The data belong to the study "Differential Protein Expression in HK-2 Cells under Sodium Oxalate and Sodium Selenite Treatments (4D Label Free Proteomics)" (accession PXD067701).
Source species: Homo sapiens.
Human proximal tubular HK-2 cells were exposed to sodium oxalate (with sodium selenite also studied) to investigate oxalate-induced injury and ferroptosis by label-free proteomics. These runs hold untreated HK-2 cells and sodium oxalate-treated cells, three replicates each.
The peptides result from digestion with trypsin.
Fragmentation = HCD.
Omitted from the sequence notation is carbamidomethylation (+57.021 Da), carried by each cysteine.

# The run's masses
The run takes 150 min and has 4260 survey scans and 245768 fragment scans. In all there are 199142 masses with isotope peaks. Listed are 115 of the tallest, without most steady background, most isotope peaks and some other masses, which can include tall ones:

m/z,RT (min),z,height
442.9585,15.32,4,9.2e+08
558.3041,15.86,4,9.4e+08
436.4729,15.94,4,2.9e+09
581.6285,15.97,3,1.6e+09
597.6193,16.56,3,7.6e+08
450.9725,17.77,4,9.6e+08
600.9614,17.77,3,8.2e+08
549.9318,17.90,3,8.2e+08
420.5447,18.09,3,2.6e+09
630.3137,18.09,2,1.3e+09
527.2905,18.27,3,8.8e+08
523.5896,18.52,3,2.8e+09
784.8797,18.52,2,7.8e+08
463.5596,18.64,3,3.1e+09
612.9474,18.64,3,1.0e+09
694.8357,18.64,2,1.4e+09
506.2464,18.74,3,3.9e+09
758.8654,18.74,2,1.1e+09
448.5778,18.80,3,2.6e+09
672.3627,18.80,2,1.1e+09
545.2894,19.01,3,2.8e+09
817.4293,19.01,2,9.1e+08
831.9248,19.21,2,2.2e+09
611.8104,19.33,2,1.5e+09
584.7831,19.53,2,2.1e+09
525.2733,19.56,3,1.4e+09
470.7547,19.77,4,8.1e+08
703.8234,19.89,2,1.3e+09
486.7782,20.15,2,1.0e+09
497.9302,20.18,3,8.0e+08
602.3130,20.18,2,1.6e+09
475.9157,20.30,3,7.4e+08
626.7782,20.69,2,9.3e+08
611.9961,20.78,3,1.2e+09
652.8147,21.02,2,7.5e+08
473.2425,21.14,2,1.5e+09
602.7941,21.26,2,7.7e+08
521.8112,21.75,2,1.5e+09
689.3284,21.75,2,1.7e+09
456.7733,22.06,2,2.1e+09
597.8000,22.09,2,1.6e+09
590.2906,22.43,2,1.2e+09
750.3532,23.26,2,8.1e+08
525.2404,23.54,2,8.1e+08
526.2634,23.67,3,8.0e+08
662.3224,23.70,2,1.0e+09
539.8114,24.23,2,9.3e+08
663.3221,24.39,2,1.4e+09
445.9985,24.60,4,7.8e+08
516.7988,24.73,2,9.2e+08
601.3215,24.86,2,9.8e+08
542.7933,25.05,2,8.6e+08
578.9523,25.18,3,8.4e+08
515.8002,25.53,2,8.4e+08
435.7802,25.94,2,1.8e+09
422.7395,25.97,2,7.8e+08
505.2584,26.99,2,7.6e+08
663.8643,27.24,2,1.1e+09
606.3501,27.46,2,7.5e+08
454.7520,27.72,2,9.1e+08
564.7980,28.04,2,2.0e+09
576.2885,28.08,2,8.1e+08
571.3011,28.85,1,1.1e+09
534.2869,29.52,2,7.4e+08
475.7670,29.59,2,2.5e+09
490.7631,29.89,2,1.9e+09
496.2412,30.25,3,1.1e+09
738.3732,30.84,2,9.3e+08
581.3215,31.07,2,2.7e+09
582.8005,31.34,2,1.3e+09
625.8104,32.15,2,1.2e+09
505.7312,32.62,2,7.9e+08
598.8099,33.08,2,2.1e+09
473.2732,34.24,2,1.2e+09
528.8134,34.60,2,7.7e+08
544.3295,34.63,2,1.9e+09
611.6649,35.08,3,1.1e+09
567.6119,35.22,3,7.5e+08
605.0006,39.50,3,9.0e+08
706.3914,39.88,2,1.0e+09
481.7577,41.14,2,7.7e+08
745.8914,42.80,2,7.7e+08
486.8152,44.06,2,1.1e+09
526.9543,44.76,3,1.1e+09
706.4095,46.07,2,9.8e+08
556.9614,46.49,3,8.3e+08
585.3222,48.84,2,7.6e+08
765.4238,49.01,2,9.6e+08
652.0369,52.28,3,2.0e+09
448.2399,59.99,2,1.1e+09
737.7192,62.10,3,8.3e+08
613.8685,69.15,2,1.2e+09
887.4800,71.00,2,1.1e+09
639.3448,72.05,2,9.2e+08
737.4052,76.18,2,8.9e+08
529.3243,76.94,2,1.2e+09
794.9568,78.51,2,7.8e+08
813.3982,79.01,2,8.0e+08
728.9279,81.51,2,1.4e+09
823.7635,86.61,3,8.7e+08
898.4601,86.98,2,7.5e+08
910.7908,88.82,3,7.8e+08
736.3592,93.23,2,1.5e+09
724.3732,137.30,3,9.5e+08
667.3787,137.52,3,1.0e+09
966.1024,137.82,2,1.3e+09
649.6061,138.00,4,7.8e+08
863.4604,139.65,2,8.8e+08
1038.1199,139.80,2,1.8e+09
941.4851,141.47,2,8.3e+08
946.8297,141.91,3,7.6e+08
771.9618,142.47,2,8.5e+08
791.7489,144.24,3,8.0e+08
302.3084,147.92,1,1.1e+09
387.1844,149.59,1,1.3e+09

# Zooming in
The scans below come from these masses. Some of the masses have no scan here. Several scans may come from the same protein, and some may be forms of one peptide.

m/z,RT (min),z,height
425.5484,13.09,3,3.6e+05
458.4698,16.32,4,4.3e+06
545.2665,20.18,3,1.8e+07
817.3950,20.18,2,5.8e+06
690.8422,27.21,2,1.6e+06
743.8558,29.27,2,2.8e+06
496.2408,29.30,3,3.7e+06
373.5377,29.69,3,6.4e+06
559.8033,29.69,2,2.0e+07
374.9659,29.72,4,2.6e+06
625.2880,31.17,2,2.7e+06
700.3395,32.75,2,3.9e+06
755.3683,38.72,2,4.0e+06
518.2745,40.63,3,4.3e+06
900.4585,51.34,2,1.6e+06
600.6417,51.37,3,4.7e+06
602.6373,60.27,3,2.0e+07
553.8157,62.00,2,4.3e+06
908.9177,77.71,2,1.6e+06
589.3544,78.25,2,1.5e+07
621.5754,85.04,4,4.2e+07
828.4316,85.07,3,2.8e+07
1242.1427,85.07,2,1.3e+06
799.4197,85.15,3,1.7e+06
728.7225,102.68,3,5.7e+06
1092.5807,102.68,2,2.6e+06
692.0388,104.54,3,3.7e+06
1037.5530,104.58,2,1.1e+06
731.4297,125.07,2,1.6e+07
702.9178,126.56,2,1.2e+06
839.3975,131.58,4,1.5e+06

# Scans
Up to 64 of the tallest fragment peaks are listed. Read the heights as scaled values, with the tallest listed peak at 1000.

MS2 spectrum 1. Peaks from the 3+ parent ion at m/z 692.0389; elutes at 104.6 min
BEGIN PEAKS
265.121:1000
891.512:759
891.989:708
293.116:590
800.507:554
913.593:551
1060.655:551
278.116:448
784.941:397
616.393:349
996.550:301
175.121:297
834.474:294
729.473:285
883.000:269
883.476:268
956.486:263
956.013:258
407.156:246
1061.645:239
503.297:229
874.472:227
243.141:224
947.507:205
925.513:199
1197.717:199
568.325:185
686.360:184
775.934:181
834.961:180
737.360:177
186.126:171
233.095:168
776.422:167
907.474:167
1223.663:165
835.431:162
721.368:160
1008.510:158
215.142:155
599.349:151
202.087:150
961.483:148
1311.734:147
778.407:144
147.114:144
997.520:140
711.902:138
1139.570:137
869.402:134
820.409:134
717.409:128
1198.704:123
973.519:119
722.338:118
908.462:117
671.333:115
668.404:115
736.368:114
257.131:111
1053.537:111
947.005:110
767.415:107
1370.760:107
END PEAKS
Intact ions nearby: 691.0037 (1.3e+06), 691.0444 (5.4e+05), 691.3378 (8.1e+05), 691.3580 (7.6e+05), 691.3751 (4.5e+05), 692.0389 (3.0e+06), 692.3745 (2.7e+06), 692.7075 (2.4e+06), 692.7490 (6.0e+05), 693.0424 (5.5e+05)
Assignment: YNLQNAFNLAEQHLGLTK - secure
Assigned peaks: 147.114 y1 | 668.404 y6 | 925.513 y8 | 996.550 y9 | 1223.663 y11 | 1370.760 y12 | 778.407 y14^2 | 956.013 y17^2 | 278.116 b2 | 947.005 y17-H2O^2 | 947.507 y17-NH3^2 | 820.409 b14-NH3^2 | 686.360 precursor-NH3^3

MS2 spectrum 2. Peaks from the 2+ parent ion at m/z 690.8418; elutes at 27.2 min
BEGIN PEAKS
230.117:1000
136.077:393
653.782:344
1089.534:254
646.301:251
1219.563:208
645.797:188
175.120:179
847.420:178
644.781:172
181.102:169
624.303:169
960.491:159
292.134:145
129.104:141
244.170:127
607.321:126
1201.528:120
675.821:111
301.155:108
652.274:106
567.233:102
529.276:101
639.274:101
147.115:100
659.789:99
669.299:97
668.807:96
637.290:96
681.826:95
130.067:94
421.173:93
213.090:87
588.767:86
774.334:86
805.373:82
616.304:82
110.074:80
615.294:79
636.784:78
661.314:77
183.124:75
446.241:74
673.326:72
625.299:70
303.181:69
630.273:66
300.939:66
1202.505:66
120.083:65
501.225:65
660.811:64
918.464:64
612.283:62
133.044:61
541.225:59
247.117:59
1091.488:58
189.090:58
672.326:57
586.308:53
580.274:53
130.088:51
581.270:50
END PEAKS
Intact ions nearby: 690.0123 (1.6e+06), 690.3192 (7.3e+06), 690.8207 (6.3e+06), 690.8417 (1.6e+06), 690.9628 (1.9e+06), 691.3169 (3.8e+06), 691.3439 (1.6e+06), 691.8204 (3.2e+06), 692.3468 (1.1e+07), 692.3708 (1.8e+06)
Assignment: YQELCQLAAER - secure
Assigned peaks: 175.120 y1 | 446.241 y4 | 847.420 y7 | 960.491 y8 | 1089.534 y9 | 292.134 b2 | 421.173 b3 | 681.826 precursor-H2O^2 | 133.044 immonium C(cam) | 136.077 immonium Y

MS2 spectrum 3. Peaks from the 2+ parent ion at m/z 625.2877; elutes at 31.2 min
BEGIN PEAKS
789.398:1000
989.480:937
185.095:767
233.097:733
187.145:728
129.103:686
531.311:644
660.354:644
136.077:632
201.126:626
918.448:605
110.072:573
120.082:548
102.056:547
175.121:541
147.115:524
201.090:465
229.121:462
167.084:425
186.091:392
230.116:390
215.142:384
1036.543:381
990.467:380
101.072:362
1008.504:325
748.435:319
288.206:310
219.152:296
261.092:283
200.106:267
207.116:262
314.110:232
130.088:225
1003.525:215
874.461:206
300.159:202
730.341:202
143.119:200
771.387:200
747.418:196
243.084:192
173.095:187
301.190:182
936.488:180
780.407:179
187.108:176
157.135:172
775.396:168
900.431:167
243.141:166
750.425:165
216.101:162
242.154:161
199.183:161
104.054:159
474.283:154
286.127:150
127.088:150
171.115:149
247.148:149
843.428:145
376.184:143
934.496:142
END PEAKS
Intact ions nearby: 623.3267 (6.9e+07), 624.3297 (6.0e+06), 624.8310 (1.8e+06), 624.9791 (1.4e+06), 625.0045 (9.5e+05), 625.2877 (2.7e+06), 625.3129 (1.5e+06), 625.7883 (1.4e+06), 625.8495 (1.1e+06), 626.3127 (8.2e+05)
Assignment: EMAEEEGWIR - secure
Assigned peaks: 175.121 y1 | 288.206 y2 | 474.283 y3 | 531.311 y4 | 660.354 y5 | 789.398 y6 | 918.448 y7 | 989.480 y8 | 261.092 b2 | 771.387 y6-H2O | 900.431 y7-H2O | 243.084 b2-H2O | 102.056 a1 | 233.097 a2 | 104.054 immonium M

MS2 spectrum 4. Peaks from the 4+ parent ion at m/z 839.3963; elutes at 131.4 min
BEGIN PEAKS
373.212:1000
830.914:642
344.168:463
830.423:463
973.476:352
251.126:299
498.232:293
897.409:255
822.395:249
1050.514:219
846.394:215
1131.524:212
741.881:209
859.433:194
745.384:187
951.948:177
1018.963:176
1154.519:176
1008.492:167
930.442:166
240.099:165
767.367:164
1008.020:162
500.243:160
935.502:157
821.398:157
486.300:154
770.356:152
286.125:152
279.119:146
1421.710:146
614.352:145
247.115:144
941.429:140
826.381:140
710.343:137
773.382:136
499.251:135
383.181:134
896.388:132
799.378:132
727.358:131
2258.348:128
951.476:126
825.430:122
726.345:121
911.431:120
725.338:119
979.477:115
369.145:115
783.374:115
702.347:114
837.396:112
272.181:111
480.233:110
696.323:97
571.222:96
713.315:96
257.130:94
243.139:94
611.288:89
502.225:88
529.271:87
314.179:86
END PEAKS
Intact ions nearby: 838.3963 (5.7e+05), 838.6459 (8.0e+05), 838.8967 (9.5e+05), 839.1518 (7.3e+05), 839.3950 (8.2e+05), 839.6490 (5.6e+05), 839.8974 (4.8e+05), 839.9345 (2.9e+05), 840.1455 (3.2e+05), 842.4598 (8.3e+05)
Assignment: MFSEADACELWIDEKEQWLNNMQIPEK - probable
Assigned peaks: 373.212 y3 | 486.300 y4 | 614.352 y5 | 745.384 y6 | 859.433 y7 | 973.476 y8 | 930.442 y22^3 | 279.119 b2 | 251.126 a2

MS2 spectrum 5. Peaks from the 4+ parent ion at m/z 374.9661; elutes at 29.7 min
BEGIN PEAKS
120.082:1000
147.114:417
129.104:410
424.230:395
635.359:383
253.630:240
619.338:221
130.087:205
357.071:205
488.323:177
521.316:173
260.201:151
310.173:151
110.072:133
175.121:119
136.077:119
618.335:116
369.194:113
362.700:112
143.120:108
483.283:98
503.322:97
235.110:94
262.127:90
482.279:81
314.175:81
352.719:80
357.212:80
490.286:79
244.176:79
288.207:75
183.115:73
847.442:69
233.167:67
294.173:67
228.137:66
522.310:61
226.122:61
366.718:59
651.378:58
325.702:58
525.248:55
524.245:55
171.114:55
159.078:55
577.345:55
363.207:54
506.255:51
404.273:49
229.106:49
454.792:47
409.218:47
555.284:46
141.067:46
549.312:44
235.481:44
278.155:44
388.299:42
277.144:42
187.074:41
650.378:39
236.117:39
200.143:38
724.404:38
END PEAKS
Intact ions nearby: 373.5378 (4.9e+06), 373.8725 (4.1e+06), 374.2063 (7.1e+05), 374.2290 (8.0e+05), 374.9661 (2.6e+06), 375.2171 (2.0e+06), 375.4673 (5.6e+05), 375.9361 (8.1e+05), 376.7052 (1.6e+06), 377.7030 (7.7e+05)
Assignment: HRPDLIDFDKLK - secure
Assigned peaks: 147.114 y1 | 260.201 y2 | 388.299 y3 | 503.322 y4 | 325.702 y5^2 | 294.173 b2 | 506.255 b4 | 253.630 b4^2 | 619.338 b5 | 310.173 b5^2 | 366.718 b6^2 | 847.442 b7 | 424.230 b7^2 | 555.284 b9^2 | 129.104 y1-H2O | 130.087 y1-NH3 | 277.144 b2-NH3 | 369.194 int(RPD) | 482.279 int(RPDL) | 110.072 immonium H | 120.082 immonium F

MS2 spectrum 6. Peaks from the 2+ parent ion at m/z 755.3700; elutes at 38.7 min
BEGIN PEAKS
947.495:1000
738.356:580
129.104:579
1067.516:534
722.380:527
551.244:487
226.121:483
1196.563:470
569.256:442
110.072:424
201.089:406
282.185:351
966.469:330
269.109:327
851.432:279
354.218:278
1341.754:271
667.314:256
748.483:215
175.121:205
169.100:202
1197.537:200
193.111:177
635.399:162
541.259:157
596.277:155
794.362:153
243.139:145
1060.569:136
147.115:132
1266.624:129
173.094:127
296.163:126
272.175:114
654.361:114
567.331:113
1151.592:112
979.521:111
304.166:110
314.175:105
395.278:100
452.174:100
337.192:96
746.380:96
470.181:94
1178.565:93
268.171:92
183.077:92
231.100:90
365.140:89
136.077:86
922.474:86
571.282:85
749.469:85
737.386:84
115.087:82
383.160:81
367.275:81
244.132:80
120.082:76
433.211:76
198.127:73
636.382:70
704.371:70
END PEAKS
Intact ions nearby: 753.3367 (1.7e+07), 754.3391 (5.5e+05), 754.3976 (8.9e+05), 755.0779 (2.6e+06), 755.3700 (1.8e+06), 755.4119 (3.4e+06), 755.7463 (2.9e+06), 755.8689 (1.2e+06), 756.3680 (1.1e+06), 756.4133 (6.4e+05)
Assignment: EAIETDIAAYEER - secure
Assigned peaks: 175.121 y1 | 304.166 y2 | 433.211 y3 | 596.277 y4 | 667.314 y5 | 738.356 y6 | 851.432 y7 | 966.469 y8 | 1067.516 y9 | 1196.563 y10 | 201.089 b2 | 314.175 b3 | 183.077 b2-H2O | 296.163 b3-H2O | 173.094 a2 | 136.077 immonium Y

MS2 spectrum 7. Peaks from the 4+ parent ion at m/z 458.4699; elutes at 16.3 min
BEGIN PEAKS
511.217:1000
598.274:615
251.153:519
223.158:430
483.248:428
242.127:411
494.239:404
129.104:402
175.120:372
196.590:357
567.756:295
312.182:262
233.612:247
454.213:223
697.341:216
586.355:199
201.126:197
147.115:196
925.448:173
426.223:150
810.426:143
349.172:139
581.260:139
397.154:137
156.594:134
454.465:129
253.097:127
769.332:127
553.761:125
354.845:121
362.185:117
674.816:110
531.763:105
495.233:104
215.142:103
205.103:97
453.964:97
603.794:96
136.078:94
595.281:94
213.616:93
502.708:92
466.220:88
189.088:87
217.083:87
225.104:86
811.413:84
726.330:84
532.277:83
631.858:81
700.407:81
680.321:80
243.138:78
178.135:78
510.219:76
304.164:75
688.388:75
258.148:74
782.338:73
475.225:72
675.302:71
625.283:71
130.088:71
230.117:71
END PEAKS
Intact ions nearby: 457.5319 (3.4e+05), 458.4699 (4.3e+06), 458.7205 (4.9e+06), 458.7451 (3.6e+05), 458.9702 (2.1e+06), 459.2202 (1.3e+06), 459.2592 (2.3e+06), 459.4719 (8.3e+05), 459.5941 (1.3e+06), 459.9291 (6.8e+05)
Assignment: HLENMGSHDIVDGNHR - secure
Assigned peaks: 175.120 y1 | 312.182 y2 | 156.594 y2^2 | 426.223 y3 | 213.616 y3^2 | 483.248 y4 | 242.127 y4^2 | 598.274 y5 | 697.341 y6 | 349.172 y6^2 | 810.426 y7 | 925.448 y8 | 531.763 y9^2 | 354.845 y9^3 | 603.794 y11^2 | 726.330 y13^2 | 251.153 b2 | 494.239 b4 | 625.283 b5 | 769.332 b7 | 511.217 b9^2 | 567.756 b10^2 | 674.816 b12^2 | 205.103 y3-NH3^2 | 466.220 y4-NH3 | 233.612 y4-NH3^2 | 680.321 y6-NH3 | 595.281 y11-NH3^2 | 782.338 y14-NH3^2 | 362.185 b3-H2O | 502.708 b9-NH3^2 | 223.158 a2 | 453.964 precursor-H2O^4 | 454.213 precursor-NH3^4 | 215.142 int(LE-CO) | 243.138 int(LE) | 253.097 int(HD) | 454.465 precursor-NH3^4 isotope

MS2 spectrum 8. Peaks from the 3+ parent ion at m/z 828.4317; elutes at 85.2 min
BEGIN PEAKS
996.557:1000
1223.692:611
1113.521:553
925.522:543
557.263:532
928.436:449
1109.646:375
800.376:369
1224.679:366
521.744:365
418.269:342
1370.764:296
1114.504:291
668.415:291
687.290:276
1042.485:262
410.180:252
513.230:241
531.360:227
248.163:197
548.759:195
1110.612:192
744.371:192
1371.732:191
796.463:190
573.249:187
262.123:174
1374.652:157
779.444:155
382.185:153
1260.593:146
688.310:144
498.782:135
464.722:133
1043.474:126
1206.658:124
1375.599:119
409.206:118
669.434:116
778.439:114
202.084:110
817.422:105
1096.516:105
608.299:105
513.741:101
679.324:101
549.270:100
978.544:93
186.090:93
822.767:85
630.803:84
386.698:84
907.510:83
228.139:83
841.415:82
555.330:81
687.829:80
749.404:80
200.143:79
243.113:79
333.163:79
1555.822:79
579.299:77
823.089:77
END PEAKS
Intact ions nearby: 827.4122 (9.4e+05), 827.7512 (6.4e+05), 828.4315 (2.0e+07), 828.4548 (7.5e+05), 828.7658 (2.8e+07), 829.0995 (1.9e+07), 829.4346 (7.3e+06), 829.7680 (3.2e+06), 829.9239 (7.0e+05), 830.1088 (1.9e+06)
Relative to scan 1, the neutral mass is about 409.18 Da heavier. The peaks in common include scan 1's y6, y8, y9 and y12. Moved by the same mass: that scan's b2 to 687.290 (b6 here).
Assignment: SNAHYNLQNAFNLAEQHLGLTK - secure
Assigned peaks: 248.163 y2 | 418.269 y4 | 531.360 y5 | 668.415 y6 | 796.463 y7 | 925.522 y8 | 996.557 y9 | 498.782 y9^2 | 1109.646 y10 | 555.330 y10^2 | 1223.692 y11 | 1370.764 y12 | 1555.822 y14 | 202.084 b2 | 410.180 b4 | 573.249 b5 | 687.290 b6 | 800.376 b7 | 928.436 b8 | 464.722 b8^2 | 1042.485 b9 | 521.744 b9^2 | 1113.521 b10 | 557.263 b10^2 | 1260.593 b11 | 630.803 b11^2 | 1374.652 b12 | 687.829 b12^2 | 744.371 b13^2 | 779.444 y7-NH3 | 907.510 y8-H2O | 978.544 y9-H2O | 1206.658 y11-NH3 | 513.230 b9-NH3^2 | 548.759 b10-NH3^2 | 382.185 a4 | 822.767 precursor-NH3^3 | 186.090 int(NA) | 243.113 int(QN) | 262.123 int(FN)

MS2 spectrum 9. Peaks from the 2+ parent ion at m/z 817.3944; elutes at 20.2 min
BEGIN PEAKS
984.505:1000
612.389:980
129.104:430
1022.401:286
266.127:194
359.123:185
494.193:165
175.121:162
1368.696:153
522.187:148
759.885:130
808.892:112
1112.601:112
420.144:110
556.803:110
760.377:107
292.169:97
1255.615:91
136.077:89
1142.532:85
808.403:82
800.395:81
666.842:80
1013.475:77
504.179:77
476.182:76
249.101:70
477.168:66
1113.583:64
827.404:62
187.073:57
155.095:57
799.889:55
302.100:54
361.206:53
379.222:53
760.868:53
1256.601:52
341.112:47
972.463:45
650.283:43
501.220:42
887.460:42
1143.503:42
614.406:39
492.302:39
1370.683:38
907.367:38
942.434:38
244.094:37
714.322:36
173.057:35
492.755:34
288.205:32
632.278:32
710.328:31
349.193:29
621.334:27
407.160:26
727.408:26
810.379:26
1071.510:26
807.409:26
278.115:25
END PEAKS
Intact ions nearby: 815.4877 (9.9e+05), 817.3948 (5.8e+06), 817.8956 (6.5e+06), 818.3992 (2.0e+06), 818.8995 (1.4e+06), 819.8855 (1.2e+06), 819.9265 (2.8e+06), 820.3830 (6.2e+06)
Assignment: DGEGYKPCDPQVIR - secure
Assigned peaks: 175.121 y1 | 288.205 y2 | 612.389 y5 | 727.408 y6 | 887.460 y7 | 984.505 y8 | 492.755 y8^2 | 1112.601 y9 | 556.803 y9^2 | 666.842 y11^2 | 759.885 y13^2 | 173.057 b2 | 302.100 b3 | 359.123 b4 | 522.187 b5 | 650.283 b6 | 907.367 b8 | 1022.401 b9 | 341.112 b4-H2O | 504.179 b5-H2O | 632.278 b6-H2O | 494.193 a5 | 808.892 precursor-NH3^2 | 187.073 int(GE) | 244.094 int(GEG) | 292.169 int(YK) | 349.193 int(GYK) | 407.160 int(GEGY) | 501.220 int(KPCD) | 136.077 immonium Y

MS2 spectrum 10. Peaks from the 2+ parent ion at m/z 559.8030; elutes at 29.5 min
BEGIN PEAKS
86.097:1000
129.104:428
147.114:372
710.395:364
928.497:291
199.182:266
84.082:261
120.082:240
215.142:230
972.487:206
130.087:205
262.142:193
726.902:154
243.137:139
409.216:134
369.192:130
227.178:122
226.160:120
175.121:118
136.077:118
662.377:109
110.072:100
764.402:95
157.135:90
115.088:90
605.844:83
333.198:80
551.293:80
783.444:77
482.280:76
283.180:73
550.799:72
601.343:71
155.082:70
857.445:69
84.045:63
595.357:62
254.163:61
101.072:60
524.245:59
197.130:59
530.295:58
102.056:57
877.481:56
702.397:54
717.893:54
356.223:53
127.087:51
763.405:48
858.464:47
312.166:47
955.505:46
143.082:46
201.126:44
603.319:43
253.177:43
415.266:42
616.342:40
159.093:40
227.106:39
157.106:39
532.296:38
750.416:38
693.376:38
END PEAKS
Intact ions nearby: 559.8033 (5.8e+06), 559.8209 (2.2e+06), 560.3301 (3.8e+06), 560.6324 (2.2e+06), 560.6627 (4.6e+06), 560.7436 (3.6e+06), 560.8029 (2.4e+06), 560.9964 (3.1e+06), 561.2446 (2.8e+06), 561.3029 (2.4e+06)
Assignment: RPDLIDFDK - secure
Assigned peaks: 147.114 y1 | 262.142 y2 | 409.216 y3 | 524.245 y4 | 750.416 y6 | 254.163 b2 | 369.192 b3 | 482.280 b4 | 595.357 b5 | 710.395 b6 | 857.445 b7 | 972.487 b8 | 129.104 y1-H2O | 130.087 y1-NH3 | 693.376 b6-NH3 | 550.799 precursor-H2O^2 | 551.293 precursor-NH3^2 | 199.182 int(LI-CO) | 227.178 int(LI) | 84.082 immonium K-NH3 | 86.097 immonium L/I | 120.082 immonium F

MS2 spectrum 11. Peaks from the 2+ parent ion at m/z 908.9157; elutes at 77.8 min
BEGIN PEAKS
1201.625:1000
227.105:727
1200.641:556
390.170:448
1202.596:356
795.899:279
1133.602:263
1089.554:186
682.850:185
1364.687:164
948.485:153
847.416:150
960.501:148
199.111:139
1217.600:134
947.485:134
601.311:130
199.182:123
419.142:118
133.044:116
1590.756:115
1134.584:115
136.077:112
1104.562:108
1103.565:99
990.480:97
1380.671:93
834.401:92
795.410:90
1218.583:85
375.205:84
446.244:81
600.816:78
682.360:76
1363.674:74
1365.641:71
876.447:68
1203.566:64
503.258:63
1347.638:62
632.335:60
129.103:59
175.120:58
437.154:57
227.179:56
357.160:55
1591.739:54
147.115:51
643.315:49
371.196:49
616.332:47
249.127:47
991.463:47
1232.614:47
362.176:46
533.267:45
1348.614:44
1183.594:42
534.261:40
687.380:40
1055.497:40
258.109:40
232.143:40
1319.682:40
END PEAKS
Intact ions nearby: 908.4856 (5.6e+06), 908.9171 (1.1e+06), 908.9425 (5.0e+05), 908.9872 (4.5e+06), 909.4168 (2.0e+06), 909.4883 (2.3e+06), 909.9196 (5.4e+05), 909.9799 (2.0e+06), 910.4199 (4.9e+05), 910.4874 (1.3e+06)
Against scan 2, the neutral mass is about 436.15 Da heavier. Shared peaks include scan 2's y1, y4, y7, y8 and y9.
Assignment: EFCYQELCQLAAER - secure
Assigned peaks: 175.120 y1 | 375.205 y3 | 446.244 y4 | 687.380 y6 | 847.416 y7 | 960.501 y8 | 1089.554 y9 | 1217.600 y10 | 1380.671 y11 | 437.154 b3 | 419.142 b3-H2O | 249.127 a2 | 133.044 immonium C(cam) | 136.077 immonium Y

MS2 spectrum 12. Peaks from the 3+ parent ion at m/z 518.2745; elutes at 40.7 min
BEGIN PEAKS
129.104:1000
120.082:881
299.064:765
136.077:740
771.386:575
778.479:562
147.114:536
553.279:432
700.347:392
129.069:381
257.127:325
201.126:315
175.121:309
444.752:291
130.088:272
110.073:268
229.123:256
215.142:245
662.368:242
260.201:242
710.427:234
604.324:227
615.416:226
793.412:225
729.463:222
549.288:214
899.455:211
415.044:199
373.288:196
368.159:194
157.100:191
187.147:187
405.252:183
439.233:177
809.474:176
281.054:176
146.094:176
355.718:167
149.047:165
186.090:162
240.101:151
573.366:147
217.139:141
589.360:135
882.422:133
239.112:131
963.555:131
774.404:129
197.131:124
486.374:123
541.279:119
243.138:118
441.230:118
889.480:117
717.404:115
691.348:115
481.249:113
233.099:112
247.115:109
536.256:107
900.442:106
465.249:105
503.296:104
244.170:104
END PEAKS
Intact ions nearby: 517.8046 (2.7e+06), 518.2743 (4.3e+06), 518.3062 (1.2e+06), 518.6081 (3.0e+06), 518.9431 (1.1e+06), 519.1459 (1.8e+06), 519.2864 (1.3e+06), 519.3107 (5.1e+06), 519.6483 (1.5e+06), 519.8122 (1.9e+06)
Assignment: GVQQQLQAFNTYR - secure
Assigned peaks: 175.121 y1 | 439.233 y3 | 553.279 y4 | 700.347 y5 | 771.386 y6 | 899.455 y7 | 157.100 b2 | 541.279 b5 | 536.256 y4-NH3 | 882.422 y7-NH3 | 129.104 a2 | 120.082 immonium F | 136.077 immonium Y

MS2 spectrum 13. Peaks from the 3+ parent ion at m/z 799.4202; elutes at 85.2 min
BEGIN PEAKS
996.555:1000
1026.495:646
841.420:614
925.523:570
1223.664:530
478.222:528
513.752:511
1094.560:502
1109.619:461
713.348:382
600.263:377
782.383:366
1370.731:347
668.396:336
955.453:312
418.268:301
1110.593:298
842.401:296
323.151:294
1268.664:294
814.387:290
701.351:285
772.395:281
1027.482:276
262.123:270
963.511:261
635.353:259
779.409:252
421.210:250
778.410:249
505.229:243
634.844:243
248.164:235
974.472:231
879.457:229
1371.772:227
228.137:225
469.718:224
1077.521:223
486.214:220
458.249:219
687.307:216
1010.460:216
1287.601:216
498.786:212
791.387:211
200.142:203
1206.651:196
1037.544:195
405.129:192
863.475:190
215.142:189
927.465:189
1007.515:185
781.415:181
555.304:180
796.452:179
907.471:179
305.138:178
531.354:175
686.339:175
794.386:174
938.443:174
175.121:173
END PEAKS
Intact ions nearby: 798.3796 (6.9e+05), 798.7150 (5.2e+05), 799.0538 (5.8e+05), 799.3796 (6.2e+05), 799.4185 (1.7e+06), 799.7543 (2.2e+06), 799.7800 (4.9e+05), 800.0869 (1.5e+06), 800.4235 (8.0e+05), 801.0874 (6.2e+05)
Compared with scan 8, the neutral mass is about 87.03 Da lighter. Recurring here: that scan's y2, y4, y5, y7, y8, y9 and y9^2. Shifted by that mass, divided by the ion's charge: that scan's b4 to 323.151 (b3 here), b5 to 486.214 (b4 here), b6 to 600.263 (b5 here), b7 to 713.348 (b6 here), b8^2 to 421.210 (b7^2 here).
Assignment: NAHYNLQNAFNLAEQHLGLTK - secure
Assigned peaks: 248.164 y2 | 418.268 y4 | 531.354 y5 | 668.396 y6 | 796.452 y7 | 925.523 y8 | 996.555 y9 | 498.786 y9^2 | 1109.619 y10 | 1223.664 y11 | 1370.731 y12 | 778.410 y14^2 | 1037.544 y18^2 | 323.151 b3 | 486.214 b4 | 600.263 b5 | 713.348 b6 | 421.210 b7^2 | 955.453 b8 | 478.222 b8^2 | 1026.495 b9 | 513.752 b9^2 | 1287.601 b11 | 1206.651 y11-NH3 | 305.138 b3-H2O | 469.718 b8-NH3^2 | 505.229 b9-NH3^2 | 200.142 int(NL-CO) | 215.142 int(LT) | 228.137 int(NL) | 262.123 int(FN)

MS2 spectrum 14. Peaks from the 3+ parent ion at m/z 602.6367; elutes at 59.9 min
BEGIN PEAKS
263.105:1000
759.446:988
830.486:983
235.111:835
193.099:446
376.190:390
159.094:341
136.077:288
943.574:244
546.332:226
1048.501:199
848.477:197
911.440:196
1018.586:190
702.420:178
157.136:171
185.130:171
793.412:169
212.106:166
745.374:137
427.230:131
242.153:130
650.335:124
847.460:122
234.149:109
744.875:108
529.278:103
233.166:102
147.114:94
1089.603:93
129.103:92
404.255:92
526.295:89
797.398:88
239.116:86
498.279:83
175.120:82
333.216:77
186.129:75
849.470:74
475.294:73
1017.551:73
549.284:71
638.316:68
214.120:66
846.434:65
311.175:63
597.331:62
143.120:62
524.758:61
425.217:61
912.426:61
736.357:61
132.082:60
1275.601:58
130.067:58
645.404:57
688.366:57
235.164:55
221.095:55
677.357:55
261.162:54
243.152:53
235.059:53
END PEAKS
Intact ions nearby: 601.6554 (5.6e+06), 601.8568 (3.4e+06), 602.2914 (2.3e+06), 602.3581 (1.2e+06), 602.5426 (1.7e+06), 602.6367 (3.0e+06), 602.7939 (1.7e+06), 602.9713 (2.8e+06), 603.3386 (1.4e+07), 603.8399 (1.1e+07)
Assignment: GYPNVNIHNFTTSWR - secure
Assigned peaks: 175.120 y1 | 549.284 y4 | 650.335 y5 | 797.398 y6 | 911.440 y7 | 1048.501 y8 | 524.758 y8^2 | 1275.601 y10 | 638.316 y10^2 | 744.875 y12^2 | 793.412 y13^2 | 221.095 b2 | 736.357 y12-NH3^2 | 193.099 a2 | 311.175 int(PNV) | 425.217 int(PNVN) | 136.077 immonium Y | 159.094 immonium W | 745.374 y12^2 isotope

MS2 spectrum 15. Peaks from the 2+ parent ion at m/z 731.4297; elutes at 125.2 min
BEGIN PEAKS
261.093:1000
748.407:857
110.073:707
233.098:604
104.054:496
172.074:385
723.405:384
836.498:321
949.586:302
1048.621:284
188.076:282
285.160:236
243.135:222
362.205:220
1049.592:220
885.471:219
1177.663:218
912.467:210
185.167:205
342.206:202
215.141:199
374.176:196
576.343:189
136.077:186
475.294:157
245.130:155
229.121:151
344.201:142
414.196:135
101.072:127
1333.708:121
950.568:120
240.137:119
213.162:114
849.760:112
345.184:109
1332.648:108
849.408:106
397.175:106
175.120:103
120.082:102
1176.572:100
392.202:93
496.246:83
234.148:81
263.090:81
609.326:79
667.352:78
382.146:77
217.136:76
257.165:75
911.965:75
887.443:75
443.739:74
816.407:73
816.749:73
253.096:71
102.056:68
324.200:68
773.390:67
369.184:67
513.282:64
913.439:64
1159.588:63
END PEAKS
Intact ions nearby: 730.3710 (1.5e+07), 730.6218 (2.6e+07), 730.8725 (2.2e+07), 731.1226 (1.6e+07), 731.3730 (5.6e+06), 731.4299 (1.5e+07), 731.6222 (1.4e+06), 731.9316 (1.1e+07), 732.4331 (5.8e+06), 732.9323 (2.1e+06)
Assignment: GNLEVLLFTIQSK - secure
Assigned peaks: 234.148 y2 | 362.205 y3 | 475.294 y4 | 576.343 y5 | 723.405 y6 | 836.498 y7 | 949.586 y8 | 172.074 b2 | 285.160 b3 | 344.201 y3-H2O | 345.184 y3-NH3 | 397.175 b4-NH3 | 496.246 b5-NH3 | 609.326 b6-NH3 | 257.165 a3 | 342.206 int(LEV) | 101.072 immonium Q | 102.056 immonium E | 120.082 immonium F

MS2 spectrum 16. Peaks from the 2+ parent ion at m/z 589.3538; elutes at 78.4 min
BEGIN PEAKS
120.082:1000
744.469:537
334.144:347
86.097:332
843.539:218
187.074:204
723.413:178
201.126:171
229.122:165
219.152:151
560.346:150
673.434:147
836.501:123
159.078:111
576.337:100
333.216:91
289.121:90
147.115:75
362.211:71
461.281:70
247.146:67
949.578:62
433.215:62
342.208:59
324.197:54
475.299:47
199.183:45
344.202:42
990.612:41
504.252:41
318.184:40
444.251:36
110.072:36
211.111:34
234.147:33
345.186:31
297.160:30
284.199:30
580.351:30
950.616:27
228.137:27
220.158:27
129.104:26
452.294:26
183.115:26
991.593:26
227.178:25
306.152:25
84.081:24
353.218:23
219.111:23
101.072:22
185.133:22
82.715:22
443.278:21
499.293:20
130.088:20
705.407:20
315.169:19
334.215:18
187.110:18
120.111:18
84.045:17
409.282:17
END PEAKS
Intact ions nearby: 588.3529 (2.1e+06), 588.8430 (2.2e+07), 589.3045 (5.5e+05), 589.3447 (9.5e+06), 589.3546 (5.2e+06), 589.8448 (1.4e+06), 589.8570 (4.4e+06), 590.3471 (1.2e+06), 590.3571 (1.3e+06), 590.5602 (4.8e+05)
Relative to scan 15, the neutral mass is about 284.15 Da lighter. The peaks in common include scan 15's y2, y5, y6, y7 and y8.
Assignment: EVLLFTIQSK - secure
Assigned peaks: 147.115 y1 | 234.147 y2 | 576.337 y5 | 723.413 y6 | 362.211 y6^2 | 836.501 y7 | 949.578 y8 | 475.299 y8^2 | 229.122 b2 | 342.208 b3 | 129.104 y1-H2O | 130.088 y1-NH3 | 344.202 y3-H2O | 345.186 y3-NH3 | 705.407 y6-H2O | 211.111 b2-H2O | 324.197 b3-H2O | 201.126 a2 | 580.351 precursor-H2O^2 | 199.183 int(LL-CO) | 227.178 int(LL) | 84.045 immonium E-H2O | 84.081 immonium K-NH3 | 86.097 immonium L/I | 101.072 immonium Q | 120.082 immonium F

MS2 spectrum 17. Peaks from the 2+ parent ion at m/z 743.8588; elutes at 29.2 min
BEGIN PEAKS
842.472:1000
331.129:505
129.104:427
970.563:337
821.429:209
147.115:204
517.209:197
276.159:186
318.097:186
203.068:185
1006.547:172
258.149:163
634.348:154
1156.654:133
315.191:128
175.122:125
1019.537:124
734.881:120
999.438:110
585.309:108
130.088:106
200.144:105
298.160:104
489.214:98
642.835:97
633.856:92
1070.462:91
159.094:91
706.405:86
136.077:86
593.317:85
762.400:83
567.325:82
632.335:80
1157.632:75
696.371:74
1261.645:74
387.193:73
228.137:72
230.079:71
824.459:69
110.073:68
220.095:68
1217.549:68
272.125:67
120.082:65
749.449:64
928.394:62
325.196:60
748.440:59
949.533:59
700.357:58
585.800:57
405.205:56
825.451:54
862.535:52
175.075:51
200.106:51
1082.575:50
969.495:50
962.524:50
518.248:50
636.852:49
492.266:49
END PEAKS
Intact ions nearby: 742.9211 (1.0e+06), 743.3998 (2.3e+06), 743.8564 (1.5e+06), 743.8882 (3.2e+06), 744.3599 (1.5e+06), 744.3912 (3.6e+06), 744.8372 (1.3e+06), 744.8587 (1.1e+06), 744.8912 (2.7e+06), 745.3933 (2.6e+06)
Assignment: SDDYGKDLTSVMR - secure
Assigned peaks: 175.122 y1 | 492.266 y4 | 593.317 y5 | 706.405 y6 | 821.429 y7 | 949.533 y8 | 1006.547 y9 | 585.309 y10^2 | 203.068 b2 | 318.097 b3 | 489.214 b9-H2O^2 | 175.075 a2 | 136.077 immonium Y

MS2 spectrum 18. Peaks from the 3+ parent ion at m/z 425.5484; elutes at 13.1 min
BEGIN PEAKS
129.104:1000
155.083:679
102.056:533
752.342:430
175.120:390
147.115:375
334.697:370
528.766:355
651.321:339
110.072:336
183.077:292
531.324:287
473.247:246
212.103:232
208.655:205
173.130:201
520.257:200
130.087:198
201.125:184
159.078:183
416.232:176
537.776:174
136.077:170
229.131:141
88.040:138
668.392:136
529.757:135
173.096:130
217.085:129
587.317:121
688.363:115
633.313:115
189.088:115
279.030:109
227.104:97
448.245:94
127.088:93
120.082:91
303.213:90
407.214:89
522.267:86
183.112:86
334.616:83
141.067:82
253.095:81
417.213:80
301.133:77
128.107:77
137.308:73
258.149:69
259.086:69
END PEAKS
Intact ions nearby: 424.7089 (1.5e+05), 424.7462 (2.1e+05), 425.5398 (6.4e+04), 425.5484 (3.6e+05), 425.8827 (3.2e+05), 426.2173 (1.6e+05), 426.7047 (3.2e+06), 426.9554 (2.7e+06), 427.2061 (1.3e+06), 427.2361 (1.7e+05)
Assignment: EAENYHDIKR - secure
Assigned peaks: 175.120 y1 | 303.213 y2 | 208.655 y3^2 | 531.324 y4 | 668.392 y5 | 334.697 y5^2 | 416.232 y6^2 | 473.247 y7^2 | 537.776 y8^2 | 407.214 y6-H2O^2 | 528.766 y8-H2O^2 | 183.077 b2-H2O | 102.056 a1 | 173.096 a2 | 88.040 immonium D | 110.072 immonium H | 136.077 immonium Y

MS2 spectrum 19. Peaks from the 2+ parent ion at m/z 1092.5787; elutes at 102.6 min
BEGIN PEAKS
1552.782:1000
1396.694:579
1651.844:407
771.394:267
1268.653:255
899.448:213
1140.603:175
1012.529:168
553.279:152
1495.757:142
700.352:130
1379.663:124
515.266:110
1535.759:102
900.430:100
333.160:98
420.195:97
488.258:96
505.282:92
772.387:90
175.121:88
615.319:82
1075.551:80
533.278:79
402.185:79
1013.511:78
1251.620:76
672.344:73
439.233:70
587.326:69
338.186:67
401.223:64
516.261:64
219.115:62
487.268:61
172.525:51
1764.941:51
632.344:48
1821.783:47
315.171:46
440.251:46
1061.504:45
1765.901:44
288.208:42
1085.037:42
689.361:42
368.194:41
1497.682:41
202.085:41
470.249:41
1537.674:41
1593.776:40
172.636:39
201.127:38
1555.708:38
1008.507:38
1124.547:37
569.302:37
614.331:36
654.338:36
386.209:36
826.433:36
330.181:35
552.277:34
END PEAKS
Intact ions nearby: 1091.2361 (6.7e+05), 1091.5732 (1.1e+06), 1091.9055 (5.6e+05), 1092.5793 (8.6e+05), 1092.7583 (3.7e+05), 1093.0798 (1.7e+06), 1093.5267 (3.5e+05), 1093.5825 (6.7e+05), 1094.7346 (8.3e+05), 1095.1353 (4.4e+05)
Compared with scan 12, this peptide measures about 631.34 Da heavier. The peaks in common include that scan's y1, y3, y4, y5 and y7.
Assignment: FANSLVGVQQQLQAFNTYR - secure
Assigned peaks: 175.121 y1 | 338.186 y2 | 439.233 y3 | 553.279 y4 | 700.352 y5 | 899.448 y7 | 1012.529 y8 | 1140.603 y9 | 1268.653 y10 | 1396.694 y11 | 1495.757 y12 | 1552.782 y13 | 1651.844 y14 | 826.433 y14^2 | 1764.941 y15 | 219.115 b2 | 333.160 b3 | 420.195 b4 | 533.278 b5 | 632.344 b6 | 689.361 b7 | 1251.620 y10-NH3 | 1379.663 y11-NH3 | 1535.759 y13-NH3 | 402.185 b4-H2O | 515.266 b5-H2O | 614.331 b6-H2O | 615.319 b6-NH3 | 672.344 b7-NH3 | 771.394 b8-NH3 | 505.282 a5 | 201.127 int(SL) | 202.085 int(NS) | 315.171 int(NSL) | 386.209 int(ANSL)

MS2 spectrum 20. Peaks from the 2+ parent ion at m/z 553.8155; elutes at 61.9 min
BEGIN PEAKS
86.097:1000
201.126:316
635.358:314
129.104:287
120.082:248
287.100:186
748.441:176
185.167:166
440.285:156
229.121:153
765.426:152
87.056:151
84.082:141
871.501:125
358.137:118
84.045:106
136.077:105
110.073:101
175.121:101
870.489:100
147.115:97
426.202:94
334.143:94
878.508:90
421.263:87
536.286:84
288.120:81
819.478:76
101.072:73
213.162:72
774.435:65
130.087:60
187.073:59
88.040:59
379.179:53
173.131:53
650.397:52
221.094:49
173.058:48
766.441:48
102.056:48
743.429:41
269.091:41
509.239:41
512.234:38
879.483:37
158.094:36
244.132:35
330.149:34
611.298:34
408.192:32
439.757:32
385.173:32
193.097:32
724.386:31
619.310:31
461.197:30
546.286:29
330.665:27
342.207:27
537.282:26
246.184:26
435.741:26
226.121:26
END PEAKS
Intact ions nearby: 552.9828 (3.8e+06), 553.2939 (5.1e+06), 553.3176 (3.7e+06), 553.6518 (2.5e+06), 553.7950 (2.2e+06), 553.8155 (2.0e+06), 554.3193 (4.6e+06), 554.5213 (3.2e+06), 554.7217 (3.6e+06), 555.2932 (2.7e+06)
Assignment: DLIDFDKLK - uncertain
Assigned peaks: 147.115 y1 | 650.397 y5 | 765.426 y6 | 878.508 y7 | 439.757 y7^2 | 229.121 b2 | 342.207 b3 | 129.104 y1-H2O | 130.087 y1-NH3 | 88.040 a1 | 201.126 a2 | 84.082 immonium K-NH3 | 86.097 immonium L/I | 120.082 immonium F

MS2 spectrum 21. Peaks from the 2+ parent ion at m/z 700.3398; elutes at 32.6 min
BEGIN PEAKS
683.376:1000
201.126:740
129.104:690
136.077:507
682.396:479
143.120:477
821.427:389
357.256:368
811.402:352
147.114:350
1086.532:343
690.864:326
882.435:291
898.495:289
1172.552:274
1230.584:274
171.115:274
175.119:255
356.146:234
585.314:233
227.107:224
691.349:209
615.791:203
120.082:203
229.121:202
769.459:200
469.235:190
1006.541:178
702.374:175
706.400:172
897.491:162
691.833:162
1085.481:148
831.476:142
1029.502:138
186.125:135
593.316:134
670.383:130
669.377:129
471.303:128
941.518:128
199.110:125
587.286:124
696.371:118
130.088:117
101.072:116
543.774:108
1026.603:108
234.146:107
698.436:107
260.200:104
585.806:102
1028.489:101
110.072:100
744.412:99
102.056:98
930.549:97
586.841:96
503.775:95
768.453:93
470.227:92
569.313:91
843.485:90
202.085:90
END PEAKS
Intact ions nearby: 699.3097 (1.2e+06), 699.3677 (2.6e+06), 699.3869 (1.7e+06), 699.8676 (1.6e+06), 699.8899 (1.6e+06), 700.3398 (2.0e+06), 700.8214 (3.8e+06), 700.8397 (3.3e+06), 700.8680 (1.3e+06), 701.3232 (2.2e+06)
Relative to scan 17, this peptide measures about 87.04 Da lighter. Recurring here: that scan's y1, y5, y6, y7, y9 and y10^2.
Assignment: DDYGKDLTSVMR - probable
Assigned peaks: 175.119 y1 | 593.316 y5 | 706.400 y6 | 821.427 y7 | 1006.541 y9 | 503.775 y9^2 | 585.314 y10^2 | 691.833 precursor-NH3^2 | 136.077 immonium Y

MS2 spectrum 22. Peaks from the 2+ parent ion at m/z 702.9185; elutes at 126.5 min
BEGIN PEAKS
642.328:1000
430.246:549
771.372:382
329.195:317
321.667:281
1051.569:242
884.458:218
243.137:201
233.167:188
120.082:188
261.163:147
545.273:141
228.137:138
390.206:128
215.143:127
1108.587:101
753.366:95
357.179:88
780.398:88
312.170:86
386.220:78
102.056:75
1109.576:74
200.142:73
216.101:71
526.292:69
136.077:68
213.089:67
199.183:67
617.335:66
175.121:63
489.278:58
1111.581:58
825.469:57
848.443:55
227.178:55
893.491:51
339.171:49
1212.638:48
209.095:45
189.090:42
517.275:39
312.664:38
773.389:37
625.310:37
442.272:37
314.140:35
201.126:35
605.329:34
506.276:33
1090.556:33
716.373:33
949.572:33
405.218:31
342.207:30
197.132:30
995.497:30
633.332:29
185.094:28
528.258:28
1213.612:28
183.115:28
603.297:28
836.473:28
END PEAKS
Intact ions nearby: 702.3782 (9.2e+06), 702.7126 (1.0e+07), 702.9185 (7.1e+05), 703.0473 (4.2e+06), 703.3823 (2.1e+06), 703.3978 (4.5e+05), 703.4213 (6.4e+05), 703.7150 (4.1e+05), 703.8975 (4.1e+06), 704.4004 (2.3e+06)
Assignment: NLEVLLFTIQSK - outside chance
Assigned peaks: 836.473 y7 | 949.572 y8 | 228.137 b2 | 357.179 b3 | 339.171 b3-H2O | 200.142 a2 | 102.056 immonium E | 120.082 immonium F

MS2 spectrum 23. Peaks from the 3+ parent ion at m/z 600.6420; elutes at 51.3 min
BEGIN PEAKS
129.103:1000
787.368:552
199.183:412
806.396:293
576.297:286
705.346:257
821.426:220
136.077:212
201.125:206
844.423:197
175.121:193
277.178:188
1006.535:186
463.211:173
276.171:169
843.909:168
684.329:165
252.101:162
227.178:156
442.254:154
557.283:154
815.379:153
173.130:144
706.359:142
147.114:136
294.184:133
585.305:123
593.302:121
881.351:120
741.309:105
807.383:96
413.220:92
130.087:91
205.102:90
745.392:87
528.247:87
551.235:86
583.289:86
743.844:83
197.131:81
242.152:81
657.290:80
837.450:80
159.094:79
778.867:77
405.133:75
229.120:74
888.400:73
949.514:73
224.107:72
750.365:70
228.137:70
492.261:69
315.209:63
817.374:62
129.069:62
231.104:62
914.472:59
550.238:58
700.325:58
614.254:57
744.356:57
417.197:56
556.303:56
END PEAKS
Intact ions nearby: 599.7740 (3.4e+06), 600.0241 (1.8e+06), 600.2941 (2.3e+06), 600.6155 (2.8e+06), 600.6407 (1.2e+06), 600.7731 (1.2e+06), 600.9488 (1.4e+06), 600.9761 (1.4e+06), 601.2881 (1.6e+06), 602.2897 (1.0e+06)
Relative to scan 17, this peptide measures about 313.20 Da heavier. Recurring here: scan 17's y1, y4, y7, y8, y9 and y10^2.
Assignment: ILSSDDYGKDLTSVMR - secure
Assigned peaks: 175.121 y1 | 492.261 y4 | 593.302 y5 | 821.426 y7 | 949.514 y8 | 1006.535 y9 | 585.305 y10^2 | 700.325 y12^2 | 743.844 y13^2 | 787.368 y14^2 | 843.909 y15^2 | 227.178 b2 | 576.297 y10-H2O^2 | 199.183 a2 | 417.197 int(DLTS) | 136.077 immonium Y

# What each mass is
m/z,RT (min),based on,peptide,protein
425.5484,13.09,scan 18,EAENYHDIKR,SPTBN1
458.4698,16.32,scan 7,HLENMGSHDIVDGNHR,SPTBN1 (or a close relative)
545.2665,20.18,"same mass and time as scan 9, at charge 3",DGEGYKPCDPQVIR,SPTBN1
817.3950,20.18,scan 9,DGEGYKPCDPQVIR,SPTBN1
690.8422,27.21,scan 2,YQELCQLAAER,SPTBN1
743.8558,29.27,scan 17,SDDYGKDLTSVMR,SPTBN1
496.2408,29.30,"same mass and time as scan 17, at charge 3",SDDYGKDLTSVMR,SPTBN1
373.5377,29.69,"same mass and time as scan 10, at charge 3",RPDLIDFDK,SPTBN1 (or a close relative)
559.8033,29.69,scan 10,RPDLIDFDK,SPTBN1 (or a close relative)
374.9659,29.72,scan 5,HRPDLIDFDKLK,SPTBN1 (or a close relative)
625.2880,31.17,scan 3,EMAEEEGWIR,SPTBN1
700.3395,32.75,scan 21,DDYGKDLTSVMR,SPTBN1
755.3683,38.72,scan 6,EAIETDIAAYEER,SPTBN1
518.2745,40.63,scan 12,GVQQQLQAFNTYR,SPTBN1
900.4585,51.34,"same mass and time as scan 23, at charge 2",ILSSDDYGKDLTSVMR,SPTBN1
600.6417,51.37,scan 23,ILSSDDYGKDLTSVMR,SPTBN1
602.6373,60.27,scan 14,GYPNVNIHNFTTSWR,SPTBN1
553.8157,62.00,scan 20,DLIDFDKLK (uncertain),"SPTBN1 (or a close relative), if the peptide is right"
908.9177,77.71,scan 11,EFCYQELCQLAAER,SPTBN1
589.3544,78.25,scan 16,EVLLFTIQSK,SPTBN1 (or a close relative)
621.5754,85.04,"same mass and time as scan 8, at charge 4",SNAHYNLQNAFNLAEQHLGLTK,SPTBN1
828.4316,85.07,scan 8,SNAHYNLQNAFNLAEQHLGLTK,SPTBN1
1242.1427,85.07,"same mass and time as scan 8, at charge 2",SNAHYNLQNAFNLAEQHLGLTK,SPTBN1
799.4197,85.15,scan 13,NAHYNLQNAFNLAEQHLGLTK,SPTBN1
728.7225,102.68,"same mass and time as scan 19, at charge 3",FANSLVGVQQQLQAFNTYR,SPTBN1
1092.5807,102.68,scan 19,FANSLVGVQQQLQAFNTYR,SPTBN1
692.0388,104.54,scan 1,YNLQNAFNLAEQHLGLTK,SPTBN1
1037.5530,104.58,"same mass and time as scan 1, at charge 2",YNLQNAFNLAEQHLGLTK,SPTBN1
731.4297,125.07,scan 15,GNLEVLLFTIQSK,SPTBN1 (or a close relative)
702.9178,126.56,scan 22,NLEVLLFTIQSK (only a guess),"SPTBN1 (or a close relative), if the peptide is right"
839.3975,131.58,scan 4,MFSEADACELWIDEKEQWLNNMQIPEK,SPTBN1

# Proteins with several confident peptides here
- Scans 1, 2, 3, 4, 5, 6, 7, 8, 9, 10, 11, 12, 13, 14, 15, 16, 17, 18, 19, 21 and 23: 21 peptides of Spectrin beta chain, non-erythrocytic 1 (SPTBN1, Q01082). These scans cover residues 129-144, 189-203, 215-226, 228-249, 330-348, 360-372, 465-477, 489-498, 597-610, 617-630, 646-655, 660-675 and 854-880 of its 2364 residues. 5 of the peptides could also come from a close relative. Scans 20 and 22 may belong here too.